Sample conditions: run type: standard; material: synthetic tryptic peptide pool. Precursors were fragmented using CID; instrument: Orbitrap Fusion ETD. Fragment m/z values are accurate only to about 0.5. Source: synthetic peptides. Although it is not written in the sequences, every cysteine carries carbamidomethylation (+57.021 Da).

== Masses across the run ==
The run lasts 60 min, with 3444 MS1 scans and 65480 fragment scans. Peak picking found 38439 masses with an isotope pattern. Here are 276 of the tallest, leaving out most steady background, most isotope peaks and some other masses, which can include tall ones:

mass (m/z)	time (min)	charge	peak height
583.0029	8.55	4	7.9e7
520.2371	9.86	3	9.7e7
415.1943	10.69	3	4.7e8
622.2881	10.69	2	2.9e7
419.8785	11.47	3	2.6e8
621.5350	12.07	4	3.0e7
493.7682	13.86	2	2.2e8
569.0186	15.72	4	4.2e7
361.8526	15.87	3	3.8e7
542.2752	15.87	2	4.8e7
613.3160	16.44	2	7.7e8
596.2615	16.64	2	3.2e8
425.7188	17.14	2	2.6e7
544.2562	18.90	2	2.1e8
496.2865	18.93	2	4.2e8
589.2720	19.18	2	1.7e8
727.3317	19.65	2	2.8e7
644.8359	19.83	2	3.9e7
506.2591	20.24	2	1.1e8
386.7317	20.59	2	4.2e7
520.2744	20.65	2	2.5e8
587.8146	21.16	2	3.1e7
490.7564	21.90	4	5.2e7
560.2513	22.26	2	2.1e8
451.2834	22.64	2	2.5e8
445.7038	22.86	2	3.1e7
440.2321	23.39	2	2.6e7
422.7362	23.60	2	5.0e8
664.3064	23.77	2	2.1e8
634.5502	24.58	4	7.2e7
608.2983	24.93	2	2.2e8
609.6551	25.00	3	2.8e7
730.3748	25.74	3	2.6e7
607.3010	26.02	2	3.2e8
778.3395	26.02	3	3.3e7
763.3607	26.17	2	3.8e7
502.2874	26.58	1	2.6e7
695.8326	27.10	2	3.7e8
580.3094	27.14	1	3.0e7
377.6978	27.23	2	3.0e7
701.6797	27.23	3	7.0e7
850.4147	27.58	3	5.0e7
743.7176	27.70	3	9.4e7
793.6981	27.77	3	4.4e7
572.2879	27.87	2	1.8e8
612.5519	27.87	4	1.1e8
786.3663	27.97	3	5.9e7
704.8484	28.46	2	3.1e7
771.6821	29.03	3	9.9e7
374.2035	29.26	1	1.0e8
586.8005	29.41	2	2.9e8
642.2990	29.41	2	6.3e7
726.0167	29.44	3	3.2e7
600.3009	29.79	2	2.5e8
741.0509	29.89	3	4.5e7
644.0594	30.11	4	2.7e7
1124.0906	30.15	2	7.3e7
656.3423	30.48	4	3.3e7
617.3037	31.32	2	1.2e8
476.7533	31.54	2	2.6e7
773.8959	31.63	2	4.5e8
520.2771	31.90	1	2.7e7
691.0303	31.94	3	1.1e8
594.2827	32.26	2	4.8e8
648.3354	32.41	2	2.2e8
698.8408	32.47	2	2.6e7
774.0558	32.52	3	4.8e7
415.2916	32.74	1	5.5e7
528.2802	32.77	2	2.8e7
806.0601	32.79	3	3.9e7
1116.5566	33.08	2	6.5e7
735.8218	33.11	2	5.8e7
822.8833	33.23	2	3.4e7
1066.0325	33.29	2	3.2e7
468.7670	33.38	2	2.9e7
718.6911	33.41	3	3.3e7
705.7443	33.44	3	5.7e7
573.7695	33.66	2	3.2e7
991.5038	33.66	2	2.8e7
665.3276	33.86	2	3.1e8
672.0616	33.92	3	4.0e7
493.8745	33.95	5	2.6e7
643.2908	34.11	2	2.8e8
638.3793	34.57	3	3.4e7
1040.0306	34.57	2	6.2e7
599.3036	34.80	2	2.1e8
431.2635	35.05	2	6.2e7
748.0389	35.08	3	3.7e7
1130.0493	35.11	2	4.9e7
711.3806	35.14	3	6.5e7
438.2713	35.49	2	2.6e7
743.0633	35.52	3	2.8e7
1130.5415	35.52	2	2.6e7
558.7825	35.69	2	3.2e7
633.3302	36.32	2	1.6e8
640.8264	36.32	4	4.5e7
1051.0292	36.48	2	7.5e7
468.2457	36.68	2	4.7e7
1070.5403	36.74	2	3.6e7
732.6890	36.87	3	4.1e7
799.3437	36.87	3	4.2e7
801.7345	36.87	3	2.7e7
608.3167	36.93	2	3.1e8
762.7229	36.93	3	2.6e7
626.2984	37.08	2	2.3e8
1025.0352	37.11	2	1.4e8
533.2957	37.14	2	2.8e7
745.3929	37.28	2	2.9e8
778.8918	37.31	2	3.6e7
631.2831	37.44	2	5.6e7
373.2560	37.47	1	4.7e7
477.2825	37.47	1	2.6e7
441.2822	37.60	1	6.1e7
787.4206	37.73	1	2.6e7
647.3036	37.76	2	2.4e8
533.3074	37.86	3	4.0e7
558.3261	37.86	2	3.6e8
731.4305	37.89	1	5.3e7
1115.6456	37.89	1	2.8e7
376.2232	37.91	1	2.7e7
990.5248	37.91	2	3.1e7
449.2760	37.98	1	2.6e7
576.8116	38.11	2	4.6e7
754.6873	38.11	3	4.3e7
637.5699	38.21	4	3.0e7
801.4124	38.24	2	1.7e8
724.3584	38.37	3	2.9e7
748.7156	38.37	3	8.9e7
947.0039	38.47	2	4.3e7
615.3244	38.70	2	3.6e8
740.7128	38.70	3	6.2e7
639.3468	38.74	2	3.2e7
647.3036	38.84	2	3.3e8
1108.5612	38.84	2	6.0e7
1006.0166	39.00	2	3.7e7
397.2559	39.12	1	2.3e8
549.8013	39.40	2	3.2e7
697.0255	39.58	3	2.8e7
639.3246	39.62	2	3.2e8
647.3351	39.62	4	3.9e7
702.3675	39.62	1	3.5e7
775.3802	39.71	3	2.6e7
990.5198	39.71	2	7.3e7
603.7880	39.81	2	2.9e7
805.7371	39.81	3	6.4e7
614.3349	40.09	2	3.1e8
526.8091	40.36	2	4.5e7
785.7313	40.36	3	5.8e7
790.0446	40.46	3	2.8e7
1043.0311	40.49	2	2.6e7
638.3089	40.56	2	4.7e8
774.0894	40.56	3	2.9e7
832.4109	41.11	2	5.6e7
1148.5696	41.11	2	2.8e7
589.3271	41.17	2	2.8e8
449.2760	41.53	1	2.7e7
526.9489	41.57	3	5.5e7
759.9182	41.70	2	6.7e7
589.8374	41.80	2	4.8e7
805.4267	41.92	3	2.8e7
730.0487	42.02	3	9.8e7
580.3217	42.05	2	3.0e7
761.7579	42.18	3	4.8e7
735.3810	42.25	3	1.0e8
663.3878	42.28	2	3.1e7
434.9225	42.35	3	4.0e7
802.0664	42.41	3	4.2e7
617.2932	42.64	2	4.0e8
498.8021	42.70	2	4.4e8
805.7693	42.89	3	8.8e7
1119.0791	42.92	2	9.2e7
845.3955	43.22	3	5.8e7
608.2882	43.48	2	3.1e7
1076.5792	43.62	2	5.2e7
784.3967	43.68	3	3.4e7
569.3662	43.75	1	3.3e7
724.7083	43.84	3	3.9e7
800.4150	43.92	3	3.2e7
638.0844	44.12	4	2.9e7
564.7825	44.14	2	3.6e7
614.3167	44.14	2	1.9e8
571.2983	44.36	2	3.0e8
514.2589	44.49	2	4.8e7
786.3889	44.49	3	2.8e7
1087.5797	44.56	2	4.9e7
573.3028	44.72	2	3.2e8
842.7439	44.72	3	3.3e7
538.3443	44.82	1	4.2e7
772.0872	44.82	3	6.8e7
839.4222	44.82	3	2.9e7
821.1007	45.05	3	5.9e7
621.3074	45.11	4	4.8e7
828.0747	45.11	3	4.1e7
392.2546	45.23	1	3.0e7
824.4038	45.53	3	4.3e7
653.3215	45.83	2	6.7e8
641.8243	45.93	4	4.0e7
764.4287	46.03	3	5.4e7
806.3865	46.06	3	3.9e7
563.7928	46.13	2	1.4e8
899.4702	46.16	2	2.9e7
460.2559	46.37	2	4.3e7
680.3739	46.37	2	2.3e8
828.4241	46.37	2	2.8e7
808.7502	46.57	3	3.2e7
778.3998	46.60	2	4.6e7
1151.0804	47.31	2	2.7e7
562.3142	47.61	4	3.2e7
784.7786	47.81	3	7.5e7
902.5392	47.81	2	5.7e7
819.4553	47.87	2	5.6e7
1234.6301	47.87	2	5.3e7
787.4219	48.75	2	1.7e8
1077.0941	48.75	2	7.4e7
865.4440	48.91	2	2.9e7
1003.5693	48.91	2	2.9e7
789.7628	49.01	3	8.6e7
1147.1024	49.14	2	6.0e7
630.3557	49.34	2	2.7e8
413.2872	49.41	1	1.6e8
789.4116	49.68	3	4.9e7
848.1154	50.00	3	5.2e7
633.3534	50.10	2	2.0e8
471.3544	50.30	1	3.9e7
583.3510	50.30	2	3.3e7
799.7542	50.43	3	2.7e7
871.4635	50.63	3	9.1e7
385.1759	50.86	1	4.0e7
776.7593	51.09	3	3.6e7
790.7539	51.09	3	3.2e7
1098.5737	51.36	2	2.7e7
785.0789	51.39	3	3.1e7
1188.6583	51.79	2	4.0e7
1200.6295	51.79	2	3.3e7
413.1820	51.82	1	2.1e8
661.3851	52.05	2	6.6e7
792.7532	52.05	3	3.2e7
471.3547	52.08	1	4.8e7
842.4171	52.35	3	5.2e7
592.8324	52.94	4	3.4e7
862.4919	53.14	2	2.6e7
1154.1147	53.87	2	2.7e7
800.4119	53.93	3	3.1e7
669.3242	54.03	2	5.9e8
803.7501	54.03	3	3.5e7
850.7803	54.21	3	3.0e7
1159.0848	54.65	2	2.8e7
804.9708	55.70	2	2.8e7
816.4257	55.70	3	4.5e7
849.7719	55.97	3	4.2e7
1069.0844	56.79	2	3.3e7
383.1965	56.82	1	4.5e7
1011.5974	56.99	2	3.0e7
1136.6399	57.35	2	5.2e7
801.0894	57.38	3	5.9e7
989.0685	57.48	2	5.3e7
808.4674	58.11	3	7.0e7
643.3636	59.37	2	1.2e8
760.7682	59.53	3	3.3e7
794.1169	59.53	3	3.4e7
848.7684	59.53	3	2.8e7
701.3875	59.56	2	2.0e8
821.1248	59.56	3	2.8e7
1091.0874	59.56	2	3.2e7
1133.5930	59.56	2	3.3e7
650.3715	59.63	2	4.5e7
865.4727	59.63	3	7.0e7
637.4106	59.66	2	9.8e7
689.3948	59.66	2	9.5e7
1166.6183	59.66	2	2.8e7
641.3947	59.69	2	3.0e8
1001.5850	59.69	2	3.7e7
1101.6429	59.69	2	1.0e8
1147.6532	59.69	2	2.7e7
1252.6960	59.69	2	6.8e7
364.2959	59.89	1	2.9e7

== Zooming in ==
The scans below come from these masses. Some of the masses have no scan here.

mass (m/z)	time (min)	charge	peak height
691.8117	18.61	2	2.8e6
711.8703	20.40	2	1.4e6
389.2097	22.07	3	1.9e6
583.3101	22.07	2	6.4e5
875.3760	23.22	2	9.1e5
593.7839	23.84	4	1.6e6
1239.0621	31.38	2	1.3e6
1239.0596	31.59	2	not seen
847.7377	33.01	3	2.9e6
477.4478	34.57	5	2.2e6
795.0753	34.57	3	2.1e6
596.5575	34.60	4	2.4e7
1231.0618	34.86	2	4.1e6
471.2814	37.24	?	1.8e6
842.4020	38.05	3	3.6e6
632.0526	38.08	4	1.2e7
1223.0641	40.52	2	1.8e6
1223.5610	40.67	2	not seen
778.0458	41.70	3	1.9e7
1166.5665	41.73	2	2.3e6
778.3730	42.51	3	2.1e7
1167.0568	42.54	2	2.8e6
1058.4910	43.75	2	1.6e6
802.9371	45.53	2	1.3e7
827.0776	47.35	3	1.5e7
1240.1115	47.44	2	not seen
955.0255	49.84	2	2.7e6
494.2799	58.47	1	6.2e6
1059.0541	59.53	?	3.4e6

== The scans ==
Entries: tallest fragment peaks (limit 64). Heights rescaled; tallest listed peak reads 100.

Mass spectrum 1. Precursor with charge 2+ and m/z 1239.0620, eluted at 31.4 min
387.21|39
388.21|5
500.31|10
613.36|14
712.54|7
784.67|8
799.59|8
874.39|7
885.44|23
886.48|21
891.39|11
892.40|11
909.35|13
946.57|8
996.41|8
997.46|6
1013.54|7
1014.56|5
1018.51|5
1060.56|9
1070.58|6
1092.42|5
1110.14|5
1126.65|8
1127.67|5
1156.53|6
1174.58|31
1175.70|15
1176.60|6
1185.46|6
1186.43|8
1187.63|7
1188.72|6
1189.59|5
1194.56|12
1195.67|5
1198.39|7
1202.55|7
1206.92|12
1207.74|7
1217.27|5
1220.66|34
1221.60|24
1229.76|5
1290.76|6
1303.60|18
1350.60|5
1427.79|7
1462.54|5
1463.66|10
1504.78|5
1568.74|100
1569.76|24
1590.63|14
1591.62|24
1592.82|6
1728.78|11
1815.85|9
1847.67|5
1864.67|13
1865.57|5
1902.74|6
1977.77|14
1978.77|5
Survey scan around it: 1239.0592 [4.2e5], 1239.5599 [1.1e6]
First choice: AM(+15.99)EINSSCPPAENNM(+15.99)SVLIPDR
Certainty: 99%
Not ruled out: none
What each peak is: 387.21 y3+, 388.21 y3+ iso1, 500.31 y4+, 613.36 y5+, 712.54 y6+, 799.59 y7+, 891.39 b8-H2O+, 909.35 b8+, 946.57 y8+, 1060.56 y9+, 1174.58 y10+, 1175.70 y10+ iso1, 1194.56 y21-H2O++, 1303.60 y11+, 1568.74 y14+, 1569.76 y14+ iso1, 1728.78 y15+, 1815.85 y16+, 1847.67 b17-NH3+, 1864.67 b17+, 1865.57 b17+ iso1, 1902.74 y17+, 1977.77 b18+, 1978.77 b18+ iso1

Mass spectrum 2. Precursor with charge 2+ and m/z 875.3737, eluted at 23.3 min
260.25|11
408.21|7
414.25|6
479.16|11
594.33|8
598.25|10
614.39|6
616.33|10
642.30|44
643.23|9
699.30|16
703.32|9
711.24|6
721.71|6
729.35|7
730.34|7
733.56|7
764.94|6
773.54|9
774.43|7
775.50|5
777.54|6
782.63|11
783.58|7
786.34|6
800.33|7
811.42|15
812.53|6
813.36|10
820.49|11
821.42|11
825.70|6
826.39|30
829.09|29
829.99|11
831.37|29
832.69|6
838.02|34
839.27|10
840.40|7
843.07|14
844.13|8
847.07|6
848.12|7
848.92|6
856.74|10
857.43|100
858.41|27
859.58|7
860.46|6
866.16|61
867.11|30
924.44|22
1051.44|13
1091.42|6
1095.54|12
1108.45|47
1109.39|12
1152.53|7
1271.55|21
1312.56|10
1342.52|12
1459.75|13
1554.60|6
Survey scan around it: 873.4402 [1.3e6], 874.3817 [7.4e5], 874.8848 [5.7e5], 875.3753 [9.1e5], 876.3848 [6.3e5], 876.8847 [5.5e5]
First choice: GGGHVAYGPQGNGCFSQG
Certainty: 99%
Not ruled out: none
What each peak is: 408.21 b5+, 479.16 b6+, 598.25 y5+, 614.39 a7+, 642.30 b7+, 643.23 b7+ iso1, 699.30 b8+, 730.34 b15++, 826.39 y8+, 838.02 b17++ or y17-H2O++, 847.07 y17++, 866.16 prec-H2O++, 924.44 b10+, 1051.44 y10+, 1091.42 y11-NH3+, 1095.54 b12+, 1108.45 y11+, 1109.39 y11+ iso1, 1152.53 b13+, 1271.55 y12+, 1312.56 b14+, 1342.52 y13+, 1459.75 b15+

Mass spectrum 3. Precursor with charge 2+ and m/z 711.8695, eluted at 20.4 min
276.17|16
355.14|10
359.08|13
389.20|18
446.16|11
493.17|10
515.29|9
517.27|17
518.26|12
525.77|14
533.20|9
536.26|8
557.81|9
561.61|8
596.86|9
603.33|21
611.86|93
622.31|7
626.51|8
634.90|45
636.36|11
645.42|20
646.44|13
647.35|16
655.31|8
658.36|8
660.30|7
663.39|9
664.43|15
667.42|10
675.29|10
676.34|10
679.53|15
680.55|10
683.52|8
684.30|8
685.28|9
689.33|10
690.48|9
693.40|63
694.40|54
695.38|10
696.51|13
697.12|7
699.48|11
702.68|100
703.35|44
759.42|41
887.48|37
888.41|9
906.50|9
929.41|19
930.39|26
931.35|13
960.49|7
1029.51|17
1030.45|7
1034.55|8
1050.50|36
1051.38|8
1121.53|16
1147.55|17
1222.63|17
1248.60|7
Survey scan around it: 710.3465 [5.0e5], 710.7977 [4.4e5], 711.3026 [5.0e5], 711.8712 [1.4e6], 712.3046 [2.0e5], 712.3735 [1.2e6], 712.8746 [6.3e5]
First choice: TVTAYQNQQITR
Certainty: 99%
Not ruled out: none
What each peak is: 276.17 y2+, 355.14 b4-H2O+, 389.20 y3+, 517.27 y4+, 525.77 y8++, 536.26 b5+, 611.86 y10++, 636.36 a6+, 645.42 y5+, 647.35 b6-NH3+, 664.43 b6+, 702.68 prec-H2O++, 759.42 y6+, 887.48 y7+, 906.50 b8+, 1034.55 b9+, 1050.50 y8+, 1051.38 y8+ iso1, 1121.53 y9+, 1147.55 b10+, 1222.63 y10+, 1248.60 b11+

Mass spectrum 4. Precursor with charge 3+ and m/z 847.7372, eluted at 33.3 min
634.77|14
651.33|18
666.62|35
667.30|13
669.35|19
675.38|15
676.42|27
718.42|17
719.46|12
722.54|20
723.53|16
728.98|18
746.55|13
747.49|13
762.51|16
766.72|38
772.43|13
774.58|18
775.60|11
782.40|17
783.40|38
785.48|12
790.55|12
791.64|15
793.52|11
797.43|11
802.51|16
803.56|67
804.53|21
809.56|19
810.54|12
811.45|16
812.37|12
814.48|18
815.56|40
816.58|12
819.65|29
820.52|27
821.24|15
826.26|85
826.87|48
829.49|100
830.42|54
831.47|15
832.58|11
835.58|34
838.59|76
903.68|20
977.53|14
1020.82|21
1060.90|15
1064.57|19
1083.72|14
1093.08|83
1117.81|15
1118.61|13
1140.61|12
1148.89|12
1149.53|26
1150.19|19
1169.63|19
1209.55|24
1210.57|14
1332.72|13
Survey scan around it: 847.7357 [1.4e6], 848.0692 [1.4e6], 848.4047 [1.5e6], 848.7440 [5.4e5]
First choice: DQLGSSFHSHLPELHM(+15.99)FQTEGK
Certainty: 99%
Not ruled out: none
What each peak is: 666.62 y11++, 718.42 b13++ or b7-NH3+, 766.72 y20+++, 835.58 y14++, 977.53 y16++, 1064.57 y18++, 1093.08 y19++, 1149.53 y20++, 1169.63 b20++, 1209.55 b11+, 1210.57 b11+ iso1, 1332.72 y11+

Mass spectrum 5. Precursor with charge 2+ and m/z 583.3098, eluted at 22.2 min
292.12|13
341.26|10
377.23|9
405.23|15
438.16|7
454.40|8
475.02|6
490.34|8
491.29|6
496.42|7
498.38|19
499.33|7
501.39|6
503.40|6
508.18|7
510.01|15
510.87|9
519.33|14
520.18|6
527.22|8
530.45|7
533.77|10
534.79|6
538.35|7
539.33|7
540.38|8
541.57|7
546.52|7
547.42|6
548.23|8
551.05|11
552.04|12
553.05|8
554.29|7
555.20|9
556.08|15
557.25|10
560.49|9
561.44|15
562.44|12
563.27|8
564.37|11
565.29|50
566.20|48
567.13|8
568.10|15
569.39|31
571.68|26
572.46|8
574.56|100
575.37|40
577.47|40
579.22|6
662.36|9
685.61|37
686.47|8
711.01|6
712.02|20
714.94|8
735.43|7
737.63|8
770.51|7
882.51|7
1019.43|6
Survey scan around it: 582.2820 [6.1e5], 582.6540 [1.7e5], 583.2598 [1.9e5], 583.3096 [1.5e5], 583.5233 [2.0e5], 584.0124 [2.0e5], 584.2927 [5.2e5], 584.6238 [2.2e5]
First choice: AVYAVAHGLHQ
Certainty: 99%
Not ruled out: none
What each peak is: 377.23 a4+, 405.23 b4+, 454.40 y4+, 498.38 y9++, 574.56 prec-H2O++, 662.36 y6+, 882.51 b9+, 1019.43 b10+

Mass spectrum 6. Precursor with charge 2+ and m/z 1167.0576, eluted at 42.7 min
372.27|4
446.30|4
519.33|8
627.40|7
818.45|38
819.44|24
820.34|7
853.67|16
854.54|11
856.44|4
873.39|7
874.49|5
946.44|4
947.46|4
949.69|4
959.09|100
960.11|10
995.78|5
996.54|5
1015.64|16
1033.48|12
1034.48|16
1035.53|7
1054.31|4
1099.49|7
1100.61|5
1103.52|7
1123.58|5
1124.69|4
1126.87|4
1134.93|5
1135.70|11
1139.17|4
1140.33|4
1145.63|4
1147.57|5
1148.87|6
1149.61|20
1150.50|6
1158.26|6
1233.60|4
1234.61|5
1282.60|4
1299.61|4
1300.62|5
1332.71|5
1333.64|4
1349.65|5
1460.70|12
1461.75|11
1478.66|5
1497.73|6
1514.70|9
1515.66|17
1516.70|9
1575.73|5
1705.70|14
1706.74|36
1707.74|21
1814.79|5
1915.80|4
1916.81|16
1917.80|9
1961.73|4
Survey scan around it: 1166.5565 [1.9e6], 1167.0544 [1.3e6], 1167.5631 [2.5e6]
First choice: NLDASKEN(+0.98)GAGQICELADALSR
Certainty: 85%
Not ruled out: none
What each peak is: 446.30 y4+, 873.39 b8+, 1034.48 y9+, 1035.53 y9+ iso1, 1147.57 y10+, 1158.26 prec-H2O++, 1282.60 b13-NH3+, 1299.61 b13+, 1332.71 y12+, 1333.64 y12+ iso1, 1460.70 y14+, 1461.75 y14+ iso1, 1575.73 y15+, 1814.79 y17-H2O+

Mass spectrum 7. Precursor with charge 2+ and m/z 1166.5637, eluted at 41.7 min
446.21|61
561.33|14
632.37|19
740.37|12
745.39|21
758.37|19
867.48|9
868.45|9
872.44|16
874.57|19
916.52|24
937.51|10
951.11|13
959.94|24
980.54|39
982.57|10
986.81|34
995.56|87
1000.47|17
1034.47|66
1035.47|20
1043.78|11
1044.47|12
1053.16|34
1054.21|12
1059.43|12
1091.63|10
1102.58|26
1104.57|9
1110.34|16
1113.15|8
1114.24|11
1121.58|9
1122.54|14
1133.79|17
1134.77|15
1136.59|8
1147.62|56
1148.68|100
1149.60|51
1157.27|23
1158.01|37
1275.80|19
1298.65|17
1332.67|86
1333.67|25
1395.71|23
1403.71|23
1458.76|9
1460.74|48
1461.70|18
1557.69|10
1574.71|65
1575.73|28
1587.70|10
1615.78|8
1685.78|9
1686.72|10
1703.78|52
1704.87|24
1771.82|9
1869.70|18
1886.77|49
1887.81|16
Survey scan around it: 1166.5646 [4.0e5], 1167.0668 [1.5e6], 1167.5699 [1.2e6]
Relative to scan 6, this peptide measures about 0.99 Da lighter. The peaks in common include that scan's y4+, y9+, y10+, y12+ and y14+.
First choice: NLDASKENGAGQICELADALSR
Certainty: 99%
Not ruled out: none
What each peak is: 446.21 y4+, 561.33 y5+, 632.37 y6+, 740.37 b7-H2O+, 745.39 y7+, 758.37 b7+, 872.44 b8+, 874.57 y8+, 916.52 y17++, 951.11 y18-H2O++, 959.94 y18++, 982.57 b10-H2O+, 995.56 y19++, 1000.47 b10+, 1034.47 y9+, 1035.47 y9+ iso1, 1053.16 y20++, 1147.62 y10+, 1158.01 prec-H2O++, 1298.65 b13+, 1332.67 y12+, 1333.67 y12+ iso1, 1403.71 y13+, 1458.76 b14+, 1460.74 y14+, 1461.70 y14+ iso1, 1557.69 y15-NH3+, 1574.71 y15+, 1575.73 y15+ iso1, 1587.70 b15+, 1685.78 y16-H2O+, 1703.78 y16+, 1704.87 y16+ iso1, 1771.82 b17+, 1886.77 b18+, 1887.81 b18+ iso1

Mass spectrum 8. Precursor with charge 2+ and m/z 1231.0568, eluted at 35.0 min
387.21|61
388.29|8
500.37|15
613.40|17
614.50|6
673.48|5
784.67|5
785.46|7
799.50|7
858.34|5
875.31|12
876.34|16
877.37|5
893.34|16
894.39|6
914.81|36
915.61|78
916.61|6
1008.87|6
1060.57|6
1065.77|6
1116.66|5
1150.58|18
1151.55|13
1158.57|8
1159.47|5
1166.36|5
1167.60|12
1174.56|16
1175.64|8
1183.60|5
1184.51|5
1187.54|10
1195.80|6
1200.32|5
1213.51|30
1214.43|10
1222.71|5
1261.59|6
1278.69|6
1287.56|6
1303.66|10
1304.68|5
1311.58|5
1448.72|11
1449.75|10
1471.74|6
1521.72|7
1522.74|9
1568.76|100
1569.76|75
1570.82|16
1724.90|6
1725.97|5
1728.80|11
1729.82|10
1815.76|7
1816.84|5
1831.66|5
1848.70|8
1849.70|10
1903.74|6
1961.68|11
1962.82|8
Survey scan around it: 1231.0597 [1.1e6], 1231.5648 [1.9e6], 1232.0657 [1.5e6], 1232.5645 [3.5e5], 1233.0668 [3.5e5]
Compared with scan 1, this peptide measures about 16.01 Da lighter. Recurring here: that scan's y5+, y7+, y9+, y10+, y11+, y14+, y15+ and y16+. Moved by the same mass: that scan's b8+ to 893.34, b17+ to 1848.70.
First choice: AMEINSSCPPAENNM(+15.99)SVLIPDR
Certainty: 90%
Not ruled out: none
What each peak is: 387.21 y3+, 388.29 y3+ iso1, 500.37 y4+, 613.40 y5+, 614.50 y5+ iso1, 799.50 y7+, 875.31 b8-H2O+, 876.34 b8-NH3+, 877.37 b8-NH3+ iso1, 893.34 b8+, 894.39 b8+ iso1, 1008.87 y18++, 1060.57 y9+, 1065.77 y19++, 1158.57 b11+, 1159.47 b11+ iso1, 1174.56 y10+, 1175.64 y10+ iso1, 1195.80 y21++, 1287.56 b12+, 1303.66 y11+, 1304.68 y11+ iso1, 1471.74 y13+, 1568.76 y14+, 1569.76 y14+ iso1, 1728.80 y15+, 1729.82 y15+ iso1, 1815.76 y16+, 1816.84 y16+ iso1, 1831.66 b17-NH3+, 1848.70 b17+, 1849.70 b17+ iso1

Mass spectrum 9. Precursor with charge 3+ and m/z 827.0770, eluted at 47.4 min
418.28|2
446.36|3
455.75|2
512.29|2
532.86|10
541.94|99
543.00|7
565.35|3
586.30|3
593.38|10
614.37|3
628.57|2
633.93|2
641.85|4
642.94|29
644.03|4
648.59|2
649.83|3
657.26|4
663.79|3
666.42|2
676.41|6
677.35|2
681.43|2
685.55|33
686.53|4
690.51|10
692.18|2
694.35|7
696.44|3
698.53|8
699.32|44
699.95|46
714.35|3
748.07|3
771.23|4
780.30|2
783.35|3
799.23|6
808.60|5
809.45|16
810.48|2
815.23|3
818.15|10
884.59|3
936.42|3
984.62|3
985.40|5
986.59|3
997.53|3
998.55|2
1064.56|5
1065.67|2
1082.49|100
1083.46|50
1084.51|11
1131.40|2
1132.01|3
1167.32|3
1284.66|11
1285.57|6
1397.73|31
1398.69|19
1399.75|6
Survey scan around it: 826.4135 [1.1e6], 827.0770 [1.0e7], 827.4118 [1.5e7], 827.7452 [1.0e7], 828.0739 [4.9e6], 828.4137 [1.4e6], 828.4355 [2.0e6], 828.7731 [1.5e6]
First choice: VAERWELLDDGIPGTEGEFFAK
Certainty: 99%
Not ruled out: none
What each peak is: 512.29 y4+, 541.94 y10++, 642.94 b11++, 690.51 b12-H2O++, 699.32 b12++, 748.07 b13++, 809.45 y7-H2O+, 818.15 b15-H2O++, 884.59 b7+, 984.62 b18++, 985.40 y9+, 986.59 y9+ iso1, 997.53 b8+, 998.55 b8+ iso1, 1064.56 y10-H2O+, 1065.67 y10-H2O+ iso1, 1082.49 y10+, 1083.46 y10+ iso1, 1284.66 b11+, 1285.57 b11+ iso1, 1397.73 b12+, 1398.69 b12+ iso1

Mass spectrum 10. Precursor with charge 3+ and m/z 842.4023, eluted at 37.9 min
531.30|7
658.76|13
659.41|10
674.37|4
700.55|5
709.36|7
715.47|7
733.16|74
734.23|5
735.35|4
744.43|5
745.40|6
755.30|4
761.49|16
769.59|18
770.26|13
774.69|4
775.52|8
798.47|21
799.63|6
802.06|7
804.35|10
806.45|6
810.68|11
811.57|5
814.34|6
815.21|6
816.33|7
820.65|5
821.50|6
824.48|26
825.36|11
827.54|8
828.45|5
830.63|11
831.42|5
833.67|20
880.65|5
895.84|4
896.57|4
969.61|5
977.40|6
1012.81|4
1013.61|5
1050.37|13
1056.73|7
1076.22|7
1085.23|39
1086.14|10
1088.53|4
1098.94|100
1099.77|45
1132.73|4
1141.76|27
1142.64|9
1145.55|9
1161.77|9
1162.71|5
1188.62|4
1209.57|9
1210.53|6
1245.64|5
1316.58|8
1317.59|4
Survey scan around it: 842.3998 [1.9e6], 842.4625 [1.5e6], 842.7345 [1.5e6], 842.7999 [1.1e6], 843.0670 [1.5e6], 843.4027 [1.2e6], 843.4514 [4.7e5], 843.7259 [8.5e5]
Relative to scan 4, this peptide measures about 16.00 Da lighter. Shared peaks include scan 4's b11+. Moved by the same mass, divided by the ion's charge: scan 4's b20++ to 1161.77, y11+ to 1316.58, y11++ to 658.76, y14++ to 827.54, y16++ to 969.61.
First choice: DQLGSSFHSHLPELHMFQTEGK
Certainty: 99%
Not ruled out: none
What each peak is: 658.76 y11++, 709.36 y6+, 715.47 y12++, 761.49 y20+++, 804.35 y21+++, 827.54 y14++, 969.61 y16++, 977.40 y8+, 1056.73 y18++, 1085.23 y19++, 1141.76 y20++, 1161.77 b20++, 1209.57 b11+, 1210.53 b11+ iso1, 1316.58 y11+, 1317.59 y11+ iso1

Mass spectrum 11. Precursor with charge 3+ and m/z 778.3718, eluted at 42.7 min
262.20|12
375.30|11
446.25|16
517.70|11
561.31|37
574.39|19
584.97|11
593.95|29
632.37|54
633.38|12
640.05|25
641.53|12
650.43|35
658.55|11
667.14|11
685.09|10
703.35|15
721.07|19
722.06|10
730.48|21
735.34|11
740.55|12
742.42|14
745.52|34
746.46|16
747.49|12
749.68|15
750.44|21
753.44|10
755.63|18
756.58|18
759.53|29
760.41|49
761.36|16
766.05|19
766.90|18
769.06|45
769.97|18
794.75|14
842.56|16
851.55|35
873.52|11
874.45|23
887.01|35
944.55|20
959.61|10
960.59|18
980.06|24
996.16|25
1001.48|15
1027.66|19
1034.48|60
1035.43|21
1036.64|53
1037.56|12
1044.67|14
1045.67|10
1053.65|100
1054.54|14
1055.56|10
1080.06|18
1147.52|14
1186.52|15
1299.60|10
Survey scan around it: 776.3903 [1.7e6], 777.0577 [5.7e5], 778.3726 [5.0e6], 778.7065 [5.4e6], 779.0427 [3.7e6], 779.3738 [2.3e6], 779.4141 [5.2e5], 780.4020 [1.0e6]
Same neutral mass as scan 6, in a different charge state and at about the same time. Recurring here: that scan's b8+, b13+, y4+, y9+ and y10+.
First choice: NLDASKEN(+0.98)GAGQICELADALSR
Certainty: 85%
Not ruled out: none
What each peak is: 262.20 y2+, 375.30 y3+, 446.25 y4+, 561.31 y5+, 574.39 y10++, 584.97 b12-H2O++, 593.95 b12++, 632.37 y6+, 633.38 y6+ iso1, 641.53 b13-H2O++, 650.43 b13++, 667.14 y12++, 730.48 b14++, 745.52 y7+, 746.46 y7+ iso1, 794.75 b15++, 842.56 b16-H2O++, 851.55 b16++, 873.52 b8+, 874.45 y8+, 887.01 b17++, 944.55 b18++, 960.59 y18++, 980.06 b19++, 996.16 y19++, 1001.48 b10+, 1027.66 b20-H2O++, 1034.48 y9+, 1035.43 y9+ iso1, 1036.64 b20++, 1044.67 y20-H2O++, 1053.65 y20++, 1080.06 b21++, 1147.52 y10+, 1186.52 b12+, 1299.60 b13+

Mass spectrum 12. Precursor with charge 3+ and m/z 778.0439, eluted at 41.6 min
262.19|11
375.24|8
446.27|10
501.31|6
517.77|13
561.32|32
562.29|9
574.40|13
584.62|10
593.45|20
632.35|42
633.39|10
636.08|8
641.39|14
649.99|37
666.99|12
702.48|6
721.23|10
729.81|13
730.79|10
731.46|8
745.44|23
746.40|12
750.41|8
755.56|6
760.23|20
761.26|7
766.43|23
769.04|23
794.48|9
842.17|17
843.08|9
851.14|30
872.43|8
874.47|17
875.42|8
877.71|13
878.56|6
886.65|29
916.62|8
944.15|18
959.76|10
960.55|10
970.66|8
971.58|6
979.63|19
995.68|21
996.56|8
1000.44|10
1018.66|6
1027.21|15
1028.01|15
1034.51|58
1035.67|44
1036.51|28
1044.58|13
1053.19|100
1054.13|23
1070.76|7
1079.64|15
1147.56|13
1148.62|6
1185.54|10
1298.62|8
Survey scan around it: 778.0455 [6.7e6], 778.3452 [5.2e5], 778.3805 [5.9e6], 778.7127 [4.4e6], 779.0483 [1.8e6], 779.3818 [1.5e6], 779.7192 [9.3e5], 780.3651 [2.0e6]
The same neutral mass as scan 7, in a different charge state and at about the same time. Shared peaks include that scan's y6+, y7+, y8+, y9+, y10+, y17++, y19++ and y20++.
First choice: NLDASKENGAGQICELADALSR
Certainty: 99%
Not ruled out: none
What each peak is: 262.19 y2+, 375.24 y3+, 446.27 y4+, 501.31 b5+, 517.77 y9++, 561.32 y5+, 562.29 y5+ iso1, 574.40 y10++, 593.45 b12++, 632.35 y6+, 633.39 y6+ iso1, 649.99 b13++, 666.99 y12++, 729.81 b14++, 745.44 y7+, 746.40 y7+ iso1, 794.48 b15++, 851.14 b16++, 872.43 b8+, 874.47 y8+, 875.42 y8+ iso1, 886.65 b17++, 916.62 y17++, 944.15 b18++, 970.66 b19-H2O++, 979.63 b19++, 995.68 y19++, 1000.44 b10+, 1027.21 b20-H2O++, 1034.51 y9+, 1035.67 y9+ iso1, 1053.19 y20++, 1079.64 b21++, 1147.56 y10+, 1148.62 y10+ iso1, 1185.54 b12+, 1298.62 b13+

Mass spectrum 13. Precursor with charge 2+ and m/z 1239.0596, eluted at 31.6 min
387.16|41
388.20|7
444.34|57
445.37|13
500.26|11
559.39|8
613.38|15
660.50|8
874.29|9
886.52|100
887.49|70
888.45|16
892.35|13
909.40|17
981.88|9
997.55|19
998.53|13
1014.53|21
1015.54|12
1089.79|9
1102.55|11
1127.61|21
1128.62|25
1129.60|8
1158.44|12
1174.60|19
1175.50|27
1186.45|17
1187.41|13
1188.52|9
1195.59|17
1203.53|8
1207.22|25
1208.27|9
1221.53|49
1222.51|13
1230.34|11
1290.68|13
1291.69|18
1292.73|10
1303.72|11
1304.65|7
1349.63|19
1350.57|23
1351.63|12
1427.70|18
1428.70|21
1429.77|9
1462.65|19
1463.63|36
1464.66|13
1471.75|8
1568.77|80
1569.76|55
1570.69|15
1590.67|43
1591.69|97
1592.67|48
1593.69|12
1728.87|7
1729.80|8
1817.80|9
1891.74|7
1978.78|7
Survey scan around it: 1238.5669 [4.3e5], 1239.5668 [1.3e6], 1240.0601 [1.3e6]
Same precursor as scan 1 and at about the same time. Recurring here: scan 1's b8+, y3+, y4+, y5+, y10+, y11+, y14+ and y15+.
First choice: AM(+15.99)EINSSCPPAENNM(+15.99)SVLIPDR
Certainty: 90%
Not ruled out: none
What each peak is: 387.16 y3+, 388.20 y3+ iso1, 500.26 y4+, 613.38 y5+, 892.35 b8-NH3+, 909.40 b8+, 1174.60 y10+, 1203.53 y21++, 1230.34 prec-H2O++, 1303.72 y11+, 1304.65 y11+ iso1, 1471.75 y13+, 1568.77 y14+, 1569.76 y14+ iso1, 1728.87 y15+, 1729.80 y15+ iso1

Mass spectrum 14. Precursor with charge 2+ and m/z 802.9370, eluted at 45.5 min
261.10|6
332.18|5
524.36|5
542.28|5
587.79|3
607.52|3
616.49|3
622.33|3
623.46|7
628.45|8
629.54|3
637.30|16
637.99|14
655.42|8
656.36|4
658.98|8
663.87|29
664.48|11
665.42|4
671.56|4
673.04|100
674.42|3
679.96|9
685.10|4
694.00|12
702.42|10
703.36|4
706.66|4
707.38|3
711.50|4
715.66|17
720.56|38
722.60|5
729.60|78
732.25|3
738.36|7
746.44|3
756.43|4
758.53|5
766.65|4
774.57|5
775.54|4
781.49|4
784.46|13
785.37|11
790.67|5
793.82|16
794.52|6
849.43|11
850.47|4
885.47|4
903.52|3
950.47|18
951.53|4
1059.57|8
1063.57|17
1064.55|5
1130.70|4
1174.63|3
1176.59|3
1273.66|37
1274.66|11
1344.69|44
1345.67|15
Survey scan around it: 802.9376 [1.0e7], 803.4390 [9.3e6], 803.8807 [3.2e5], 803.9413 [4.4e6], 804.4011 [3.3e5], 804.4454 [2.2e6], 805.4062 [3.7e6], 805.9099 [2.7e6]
First choice: AGAQTLLTFRDVAIE
Certainty: 99%
Not ruled out: none
What each peak is: 261.10 y2+, 332.18 y3+, 524.36 b6-H2O+, 542.28 b6+, 637.30 b7-H2O+ or b12++, 655.42 b7+, 656.36 b7+ iso1, 663.87 b13-H2O++, 673.04 b13++, 702.42 y6+, 720.56 b14-H2O++, 729.60 b14++, 738.36 b8-H2O+, 756.43 b8+, 793.82 prec-H2O++, 849.43 y7+, 850.47 y7+ iso1, 885.47 b9-H2O+, 903.52 b9+, 950.47 y8+, 951.53 y8+ iso1, 1059.57 b10+, 1063.57 y9+, 1064.55 y9+ iso1, 1174.63 b11+, 1176.59 y10+, 1273.66 b12+, 1274.66 b12+ iso1, 1344.69 b13+, 1345.67 b13+ iso1

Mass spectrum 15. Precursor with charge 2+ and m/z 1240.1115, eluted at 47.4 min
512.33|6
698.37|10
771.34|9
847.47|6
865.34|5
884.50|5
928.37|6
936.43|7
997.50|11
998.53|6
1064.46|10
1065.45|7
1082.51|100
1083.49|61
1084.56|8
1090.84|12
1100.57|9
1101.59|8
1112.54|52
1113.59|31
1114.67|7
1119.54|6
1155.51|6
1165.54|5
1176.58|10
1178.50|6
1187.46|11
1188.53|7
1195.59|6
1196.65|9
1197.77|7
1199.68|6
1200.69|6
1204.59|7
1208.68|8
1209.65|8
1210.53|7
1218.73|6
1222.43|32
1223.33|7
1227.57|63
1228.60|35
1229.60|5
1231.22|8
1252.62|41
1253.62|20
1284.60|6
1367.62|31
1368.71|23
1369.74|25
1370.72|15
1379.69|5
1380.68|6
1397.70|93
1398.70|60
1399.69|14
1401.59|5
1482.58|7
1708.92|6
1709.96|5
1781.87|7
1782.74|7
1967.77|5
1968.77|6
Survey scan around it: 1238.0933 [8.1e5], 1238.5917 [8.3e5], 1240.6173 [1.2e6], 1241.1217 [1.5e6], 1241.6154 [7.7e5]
Same neutral mass as scan 9, at another charge and at about the same time. Shared peaks include scan 9's b7+, b8+, b11+, b12+, y4+ and y10+.
First choice: VAERWELLDDGIPGTEGEFFAK
Certainty: 99%
Not ruled out: none
What each peak is: 512.33 y4+, 698.37 y6+, 771.34 b6+, 884.50 b7+, 928.37 y8+, 997.50 b8+, 998.53 b8+ iso1, 1064.46 y10-H2O+, 1082.51 y10+, 1083.49 y10+ iso1, 1090.84 y19++, 1112.54 b9+, 1113.59 b9+ iso1, 1178.50 y11-NH3+, 1195.59 y11+, 1199.68 a10+, 1227.57 b10+, 1228.60 b10+ iso1, 1231.22 prec-H2O++, 1252.62 y12+, 1253.62 y12+ iso1, 1284.60 b11+, 1367.62 y13+, 1368.71 y13+ iso1, 1369.74 a12+, 1379.69 b12-H2O+, 1380.68 b12-NH3+, 1397.70 b12+, 1398.70 b12+ iso1, 1482.58 y14+, 1708.92 y16+, 1709.96 y16+ iso1, 1781.87 b16+, 1782.74 b16+ iso1, 1967.77 b18+, 1968.77 b18+ iso1

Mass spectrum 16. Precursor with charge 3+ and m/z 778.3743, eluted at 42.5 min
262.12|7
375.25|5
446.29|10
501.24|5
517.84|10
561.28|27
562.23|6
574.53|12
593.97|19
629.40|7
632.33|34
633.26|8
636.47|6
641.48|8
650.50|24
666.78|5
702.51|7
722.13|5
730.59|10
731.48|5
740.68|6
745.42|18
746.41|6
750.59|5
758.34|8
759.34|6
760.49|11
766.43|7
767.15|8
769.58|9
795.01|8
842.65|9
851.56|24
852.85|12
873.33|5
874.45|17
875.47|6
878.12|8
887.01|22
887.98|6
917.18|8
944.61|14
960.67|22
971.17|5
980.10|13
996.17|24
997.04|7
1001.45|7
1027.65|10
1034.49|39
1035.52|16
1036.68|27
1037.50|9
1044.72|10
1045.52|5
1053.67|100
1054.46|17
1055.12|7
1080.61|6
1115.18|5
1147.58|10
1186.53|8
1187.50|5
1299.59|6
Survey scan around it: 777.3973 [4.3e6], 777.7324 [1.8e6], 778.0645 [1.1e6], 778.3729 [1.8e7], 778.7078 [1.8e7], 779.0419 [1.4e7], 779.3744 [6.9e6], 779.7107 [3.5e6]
The same neutral mass as scan 6, in a different charge state and at about the same time. Recurring here: scan 6's b8+, b13+, y4+, y9+ and y10+.
First choice: NLDASKEN(+0.98)GAGQICELADALSR
Certainty: 95%
Not ruled out: none
What each peak is: 262.12 y2+, 375.25 y3+, 446.29 y4+, 501.24 b5+, 517.84 y9++, 561.28 y5+, 562.23 y5+ iso1, 574.53 y10++, 593.97 b12++, 632.33 y6+, 633.26 y6+ iso1, 641.48 b13-H2O++, 650.50 b13++, 666.78 y12++, 702.51 y13++, 730.59 b14++, 745.42 y7+, 746.41 y7+ iso1, 758.34 b7+, 795.01 b15++, 851.56 b16++, 852.85 y16++, 873.33 b8+, 874.45 y8+, 875.47 y8+ iso1, 878.12 b17-H2O++, 887.01 b17++, 917.18 y17++, 944.61 b18++, 960.67 y18++, 980.10 b19++, 996.17 y19++, 1001.45 b10+, 1027.65 b20-H2O++, 1034.49 y9+, 1035.52 y9+ iso1, 1036.68 b20++, 1044.72 y20-H2O++, 1053.67 y20++, 1147.58 y10+, 1186.53 b12+, 1187.50 b12+ iso1, 1299.59 b13+

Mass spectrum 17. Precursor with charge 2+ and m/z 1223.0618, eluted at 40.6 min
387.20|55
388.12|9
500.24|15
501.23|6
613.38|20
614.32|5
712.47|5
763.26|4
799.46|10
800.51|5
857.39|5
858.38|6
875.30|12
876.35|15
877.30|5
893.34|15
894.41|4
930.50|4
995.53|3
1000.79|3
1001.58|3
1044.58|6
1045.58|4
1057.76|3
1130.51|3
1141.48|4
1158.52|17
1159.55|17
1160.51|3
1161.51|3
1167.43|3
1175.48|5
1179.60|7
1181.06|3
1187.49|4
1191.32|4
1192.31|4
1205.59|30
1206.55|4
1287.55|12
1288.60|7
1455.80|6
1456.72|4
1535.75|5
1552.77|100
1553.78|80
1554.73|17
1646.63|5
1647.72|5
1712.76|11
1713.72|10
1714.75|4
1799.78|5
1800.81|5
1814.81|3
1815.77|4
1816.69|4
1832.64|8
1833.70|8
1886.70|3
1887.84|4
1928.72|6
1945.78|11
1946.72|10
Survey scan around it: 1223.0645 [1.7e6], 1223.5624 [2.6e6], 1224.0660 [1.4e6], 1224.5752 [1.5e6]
Against scan 8, this peptide measures about 15.99 Da lighter. Recurring here: that scan's b8+, y3+, y4+, y5+ and y7+. Moved by the same mass: that scan's b17+ to 1832.64, y9+ to 1044.58, y13+ to 1455.80, y14+ to 1552.77, y15+ to 1712.76.
First choice: AMEINSSCPPAENNMSVLIPDR
Certainty: 99%
Not ruled out: none
What each peak is: 387.20 y3+, 388.12 y3+ iso1, 500.24 y4+, 501.23 y4+ iso1, 613.38 y5+, 614.32 y5+ iso1, 712.47 y6+, 799.46 y7+, 800.51 y7+ iso1, 875.30 b8-H2O+, 876.35 b8-NH3+, 877.30 b8-NH3+ iso1, 893.34 b8+, 894.41 b8+ iso1, 930.50 y8+, 1044.58 y9+, 1045.58 y9+ iso1, 1130.51 a11+, 1158.52 b11+ or y10+, 1187.49 y21++, 1287.55 b12+ or y11+, 1455.80 y13+, 1456.72 y13+ iso1, 1535.75 y14-NH3+, 1552.77 y14+, 1553.78 y14+ iso1, 1646.63 b15+, 1647.72 b15+ iso1, 1712.76 y15+, 1713.72 y15+ iso1, 1799.78 y16+, 1800.81 y16+ iso1, 1814.81 b17-H2O+, 1815.77 b17-NH3+, 1816.69 b17-NH3+ iso1, 1832.64 b17+, 1833.70 b17+ iso1, 1928.72 b18-NH3+, 1945.78 b18+, 1946.72 b18+ iso1

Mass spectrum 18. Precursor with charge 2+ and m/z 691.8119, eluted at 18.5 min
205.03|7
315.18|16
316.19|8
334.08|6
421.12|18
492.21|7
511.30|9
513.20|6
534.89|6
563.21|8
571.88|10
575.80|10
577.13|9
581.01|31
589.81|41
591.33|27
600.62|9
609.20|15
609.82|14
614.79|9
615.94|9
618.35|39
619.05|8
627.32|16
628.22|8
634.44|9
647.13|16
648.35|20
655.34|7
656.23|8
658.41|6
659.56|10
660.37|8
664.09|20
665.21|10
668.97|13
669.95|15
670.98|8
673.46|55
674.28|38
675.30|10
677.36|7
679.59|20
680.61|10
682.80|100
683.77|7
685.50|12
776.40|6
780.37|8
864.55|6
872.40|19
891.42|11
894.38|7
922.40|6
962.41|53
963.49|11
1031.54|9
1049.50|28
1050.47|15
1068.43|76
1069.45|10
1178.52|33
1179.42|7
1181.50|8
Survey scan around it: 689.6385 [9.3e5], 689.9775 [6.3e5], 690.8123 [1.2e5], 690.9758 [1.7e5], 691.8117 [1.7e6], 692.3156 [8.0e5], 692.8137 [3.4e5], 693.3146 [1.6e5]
First choice: SNLPVHQDASEGE
Certainty: 99%
Not ruled out: none
What each peak is: 205.03 y2+, 315.18 b3+, 334.08 y3+, 421.12 y4+, 492.21 y5+, 511.30 b5+, 534.89 y10++, 589.81 b11++, 591.33 y11++, 618.35 b12++, 648.35 b6+, 682.80 prec-H2O++, 776.40 b7+, 872.40 y8+, 891.42 b8+, 962.41 b9+, 963.49 b9+ iso1, 1031.54 b10-H2O+, 1049.50 b10+, 1068.43 y10+, 1069.45 y10+ iso1, 1178.52 b11+, 1179.42 b11+ iso1, 1181.50 y11+

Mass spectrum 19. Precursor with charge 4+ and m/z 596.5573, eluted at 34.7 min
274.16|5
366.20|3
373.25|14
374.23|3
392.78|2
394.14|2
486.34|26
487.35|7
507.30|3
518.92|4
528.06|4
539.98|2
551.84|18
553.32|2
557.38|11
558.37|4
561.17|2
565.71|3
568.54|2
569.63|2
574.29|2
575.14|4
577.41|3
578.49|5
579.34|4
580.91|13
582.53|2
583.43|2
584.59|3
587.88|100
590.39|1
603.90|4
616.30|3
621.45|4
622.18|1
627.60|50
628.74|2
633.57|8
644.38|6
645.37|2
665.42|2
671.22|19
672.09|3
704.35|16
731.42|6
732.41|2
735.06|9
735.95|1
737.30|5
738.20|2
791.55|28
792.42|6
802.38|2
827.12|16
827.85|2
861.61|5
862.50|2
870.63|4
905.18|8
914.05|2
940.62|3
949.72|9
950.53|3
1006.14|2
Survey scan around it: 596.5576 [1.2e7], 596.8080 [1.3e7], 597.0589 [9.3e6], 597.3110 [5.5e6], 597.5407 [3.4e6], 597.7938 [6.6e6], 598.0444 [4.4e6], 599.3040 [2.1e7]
First choice: HHNYLQNHFYGGLASSALVVR
Certainty: 99%
Not ruled out: none
What each peak is: 274.16 y2+, 366.20 y7++, 373.25 y3+, 374.23 y3+ iso1, 486.34 y4+, 487.35 y4+ iso1, 551.84 b14+++, 557.38 y5+, 558.37 y5+ iso1, 580.91 b15+++, 587.88 y12-H2O++, 633.57 b17+++, 644.38 y6+, 645.37 y6+ iso1, 671.22 b18+++, 731.42 y7+, 732.41 y7+ iso1, 735.06 b12++, 791.55 b13++, 802.38 y8+, 827.12 b14++, 914.05 b16++, 949.72 b17++, 1006.14 b18++

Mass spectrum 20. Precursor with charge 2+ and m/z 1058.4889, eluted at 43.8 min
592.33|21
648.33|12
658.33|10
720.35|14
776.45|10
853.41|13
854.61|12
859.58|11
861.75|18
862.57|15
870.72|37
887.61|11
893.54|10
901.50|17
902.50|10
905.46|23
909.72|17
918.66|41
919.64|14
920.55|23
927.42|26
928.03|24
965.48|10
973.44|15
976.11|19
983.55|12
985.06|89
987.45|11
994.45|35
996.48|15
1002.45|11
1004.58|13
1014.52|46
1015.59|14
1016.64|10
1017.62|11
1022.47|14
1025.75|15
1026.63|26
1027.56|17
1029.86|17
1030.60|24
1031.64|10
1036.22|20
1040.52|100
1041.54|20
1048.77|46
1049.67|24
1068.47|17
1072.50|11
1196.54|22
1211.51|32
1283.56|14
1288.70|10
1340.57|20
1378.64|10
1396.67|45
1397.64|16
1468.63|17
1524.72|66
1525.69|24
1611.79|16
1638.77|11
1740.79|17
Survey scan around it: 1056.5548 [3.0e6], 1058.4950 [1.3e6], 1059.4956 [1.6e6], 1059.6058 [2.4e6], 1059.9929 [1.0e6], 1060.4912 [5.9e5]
First choice: NFDTGLQEYKSLQSELDE
Certainty: 99%
Not ruled out: none
What each peak is: 592.33 y5+, 648.33 b6+, 720.35 y6+, 776.45 b7+, 870.72 y15++, 905.46 b8+, 920.55 y8+, 985.06 b17++, 1030.60 y9-H2O+, 1031.64 y9-H2O+ iso1, 1048.77 y9+, 1068.47 b9+, 1196.54 b10+, 1211.51 y10+, 1283.56 b11+, 1340.57 y11+, 1378.64 b12-H2O+, 1396.67 b12+, 1397.64 b12+ iso1, 1468.63 y12+, 1524.72 b13+, 1525.69 b13+ iso1, 1611.79 b14+, 1638.77 y14+, 1740.79 b15+

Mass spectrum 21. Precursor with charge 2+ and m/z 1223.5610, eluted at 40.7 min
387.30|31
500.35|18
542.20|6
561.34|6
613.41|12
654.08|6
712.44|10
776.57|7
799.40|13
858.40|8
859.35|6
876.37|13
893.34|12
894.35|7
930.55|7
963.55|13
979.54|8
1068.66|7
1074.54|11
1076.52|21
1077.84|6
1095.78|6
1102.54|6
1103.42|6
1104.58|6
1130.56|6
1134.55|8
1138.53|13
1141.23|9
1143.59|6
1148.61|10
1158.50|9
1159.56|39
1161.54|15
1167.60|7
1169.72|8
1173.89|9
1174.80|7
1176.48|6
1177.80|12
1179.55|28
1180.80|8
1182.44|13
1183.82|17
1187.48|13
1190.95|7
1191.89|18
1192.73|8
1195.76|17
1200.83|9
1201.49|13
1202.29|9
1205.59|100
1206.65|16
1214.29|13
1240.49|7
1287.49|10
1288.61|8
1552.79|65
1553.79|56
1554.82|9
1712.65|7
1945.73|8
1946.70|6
First choice: AMEINSSCPPAENN(+0.98)MSVLIPDR
Certainty: 45%
Not ruled out: AMEINSSCPPAEN(+0.98)NMSVLIPDR (prob. 25%); AMEIN(+0.98)SSCPPAENNMSVLIPDR (prob. 10%)
The doubt is over which residue is modified.
What each peak is, assuming the first: 387.30 y3+, 500.35 y4+, 542.20 b5-NH3+, 613.41 y5+, 712.44 y6+, 799.40 y7+, 876.37 b8-NH3+, 893.34 b8+, 894.35 b8+ iso1, 930.55 y8+, 1130.56 a11+, 1158.50 b11+, 1159.56 y10+, 1287.49 b12+, 1553.79 y14+, 1554.82 y14+ iso1

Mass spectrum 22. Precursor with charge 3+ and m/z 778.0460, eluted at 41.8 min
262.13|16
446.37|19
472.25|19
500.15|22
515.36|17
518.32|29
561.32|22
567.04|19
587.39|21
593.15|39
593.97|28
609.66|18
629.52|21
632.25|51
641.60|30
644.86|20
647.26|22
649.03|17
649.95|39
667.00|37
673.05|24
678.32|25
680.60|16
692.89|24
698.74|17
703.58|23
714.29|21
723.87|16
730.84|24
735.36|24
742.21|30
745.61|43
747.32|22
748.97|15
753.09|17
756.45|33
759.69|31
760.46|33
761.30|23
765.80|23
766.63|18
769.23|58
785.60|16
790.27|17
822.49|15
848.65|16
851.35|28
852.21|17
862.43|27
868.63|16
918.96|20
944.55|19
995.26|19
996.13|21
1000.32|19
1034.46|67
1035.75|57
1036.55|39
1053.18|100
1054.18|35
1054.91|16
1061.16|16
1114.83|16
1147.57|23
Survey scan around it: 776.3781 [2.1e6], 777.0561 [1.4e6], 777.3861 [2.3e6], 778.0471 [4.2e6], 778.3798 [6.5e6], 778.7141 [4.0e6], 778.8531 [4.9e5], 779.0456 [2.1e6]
The same neutral mass as scan 7, in a different charge state and at about the same time. The peaks in common include scan 7's b10+, y4+, y5+, y6+, y7+, y9+, y10+ and y20++.
First choice: NLDASKENGAGQICELADALSR
Certainty: 99%
Not ruled out: none
What each peak is: 262.13 y2+, 446.37 y4+, 561.32 y5+, 593.15 b12++, 632.25 y6+, 649.95 b13++, 667.00 y12++, 730.84 y14++, 745.61 y7+, 851.35 b16++, 1000.32 b10+, 1034.46 y9+, 1035.75 b20++, 1053.18 y20++, 1147.57 y10+

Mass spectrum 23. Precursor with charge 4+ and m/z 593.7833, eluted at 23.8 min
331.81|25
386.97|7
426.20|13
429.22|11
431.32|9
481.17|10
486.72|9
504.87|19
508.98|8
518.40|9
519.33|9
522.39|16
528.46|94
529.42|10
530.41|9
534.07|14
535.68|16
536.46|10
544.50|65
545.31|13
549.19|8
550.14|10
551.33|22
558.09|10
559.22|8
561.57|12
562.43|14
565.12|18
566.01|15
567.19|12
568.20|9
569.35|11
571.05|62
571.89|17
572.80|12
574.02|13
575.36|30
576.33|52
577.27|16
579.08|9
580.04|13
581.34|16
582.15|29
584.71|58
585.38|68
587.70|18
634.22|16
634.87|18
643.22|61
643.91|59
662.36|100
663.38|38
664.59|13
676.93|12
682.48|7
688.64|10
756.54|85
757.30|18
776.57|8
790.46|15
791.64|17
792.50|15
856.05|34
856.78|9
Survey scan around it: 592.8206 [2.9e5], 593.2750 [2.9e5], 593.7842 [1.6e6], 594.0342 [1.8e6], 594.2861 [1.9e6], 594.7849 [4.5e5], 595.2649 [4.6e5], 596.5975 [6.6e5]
First choice: SRHYSPEDEPSPEAQPIAAYK
Certainty: 99%
Not ruled out: none
What each peak is: 528.46 b14+++, 544.50 y10++, 551.33 b9++, 571.05 b15+++, 587.70 y11++, 643.22 b11++, 662.36 y6+, 663.38 y6+ iso1, 756.54 b13++, 790.46 y7+, 856.05 b15++

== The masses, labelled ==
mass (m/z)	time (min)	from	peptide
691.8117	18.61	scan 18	SNLPVHQDASEGE
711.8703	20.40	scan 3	TVTAYQNQQITR
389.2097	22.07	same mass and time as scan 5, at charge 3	AVYAVAHGLHQ
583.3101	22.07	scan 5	AVYAVAHGLHQ
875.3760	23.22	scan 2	GGGHVAYGPQGNGCFSQG
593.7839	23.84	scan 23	SRHYSPEDEPSPEAQPIAAYK
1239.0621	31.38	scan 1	AM(+15.99)EINSSCPPAENNM(+15.99)SVLIPDR
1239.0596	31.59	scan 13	AM(+15.99)EINSSCPPAENNM(+15.99)SVLIPDR
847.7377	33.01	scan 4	DQLGSSFHSHLPELHM(+15.99)FQTEGK
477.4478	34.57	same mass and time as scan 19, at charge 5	HHNYLQNHFYGGLASSALVVR
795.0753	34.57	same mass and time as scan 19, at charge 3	HHNYLQNHFYGGLASSALVVR
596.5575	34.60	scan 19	HHNYLQNHFYGGLASSALVVR
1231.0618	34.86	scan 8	AMEINSSCPPAENNM(+15.99)SVLIPDR
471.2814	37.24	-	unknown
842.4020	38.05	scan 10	DQLGSSFHSHLPELHMFQTEGK
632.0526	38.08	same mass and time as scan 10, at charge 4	DQLGSSFHSHLPELHMFQTEGK
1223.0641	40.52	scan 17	AMEINSSCPPAENNMSVLIPDR
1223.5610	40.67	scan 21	AMEINSSCPPAENN(+0.98)MSVLIPDR (site uncertain)
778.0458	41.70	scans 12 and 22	NLDASKENGAGQICELADALSR
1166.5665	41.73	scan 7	NLDASKENGAGQICELADALSR
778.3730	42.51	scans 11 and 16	NLDASKEN(+0.98)GAGQICELADALSR
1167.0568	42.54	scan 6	NLDASKEN(+0.98)GAGQICELADALSR
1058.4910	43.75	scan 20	NFDTGLQEYKSLQSELDE
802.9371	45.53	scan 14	AGAQTLLTFRDVAIE
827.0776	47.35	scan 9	VAERWELLDDGIPGTEGEFFAK
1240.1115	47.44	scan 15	VAERWELLDDGIPGTEGEFFAK
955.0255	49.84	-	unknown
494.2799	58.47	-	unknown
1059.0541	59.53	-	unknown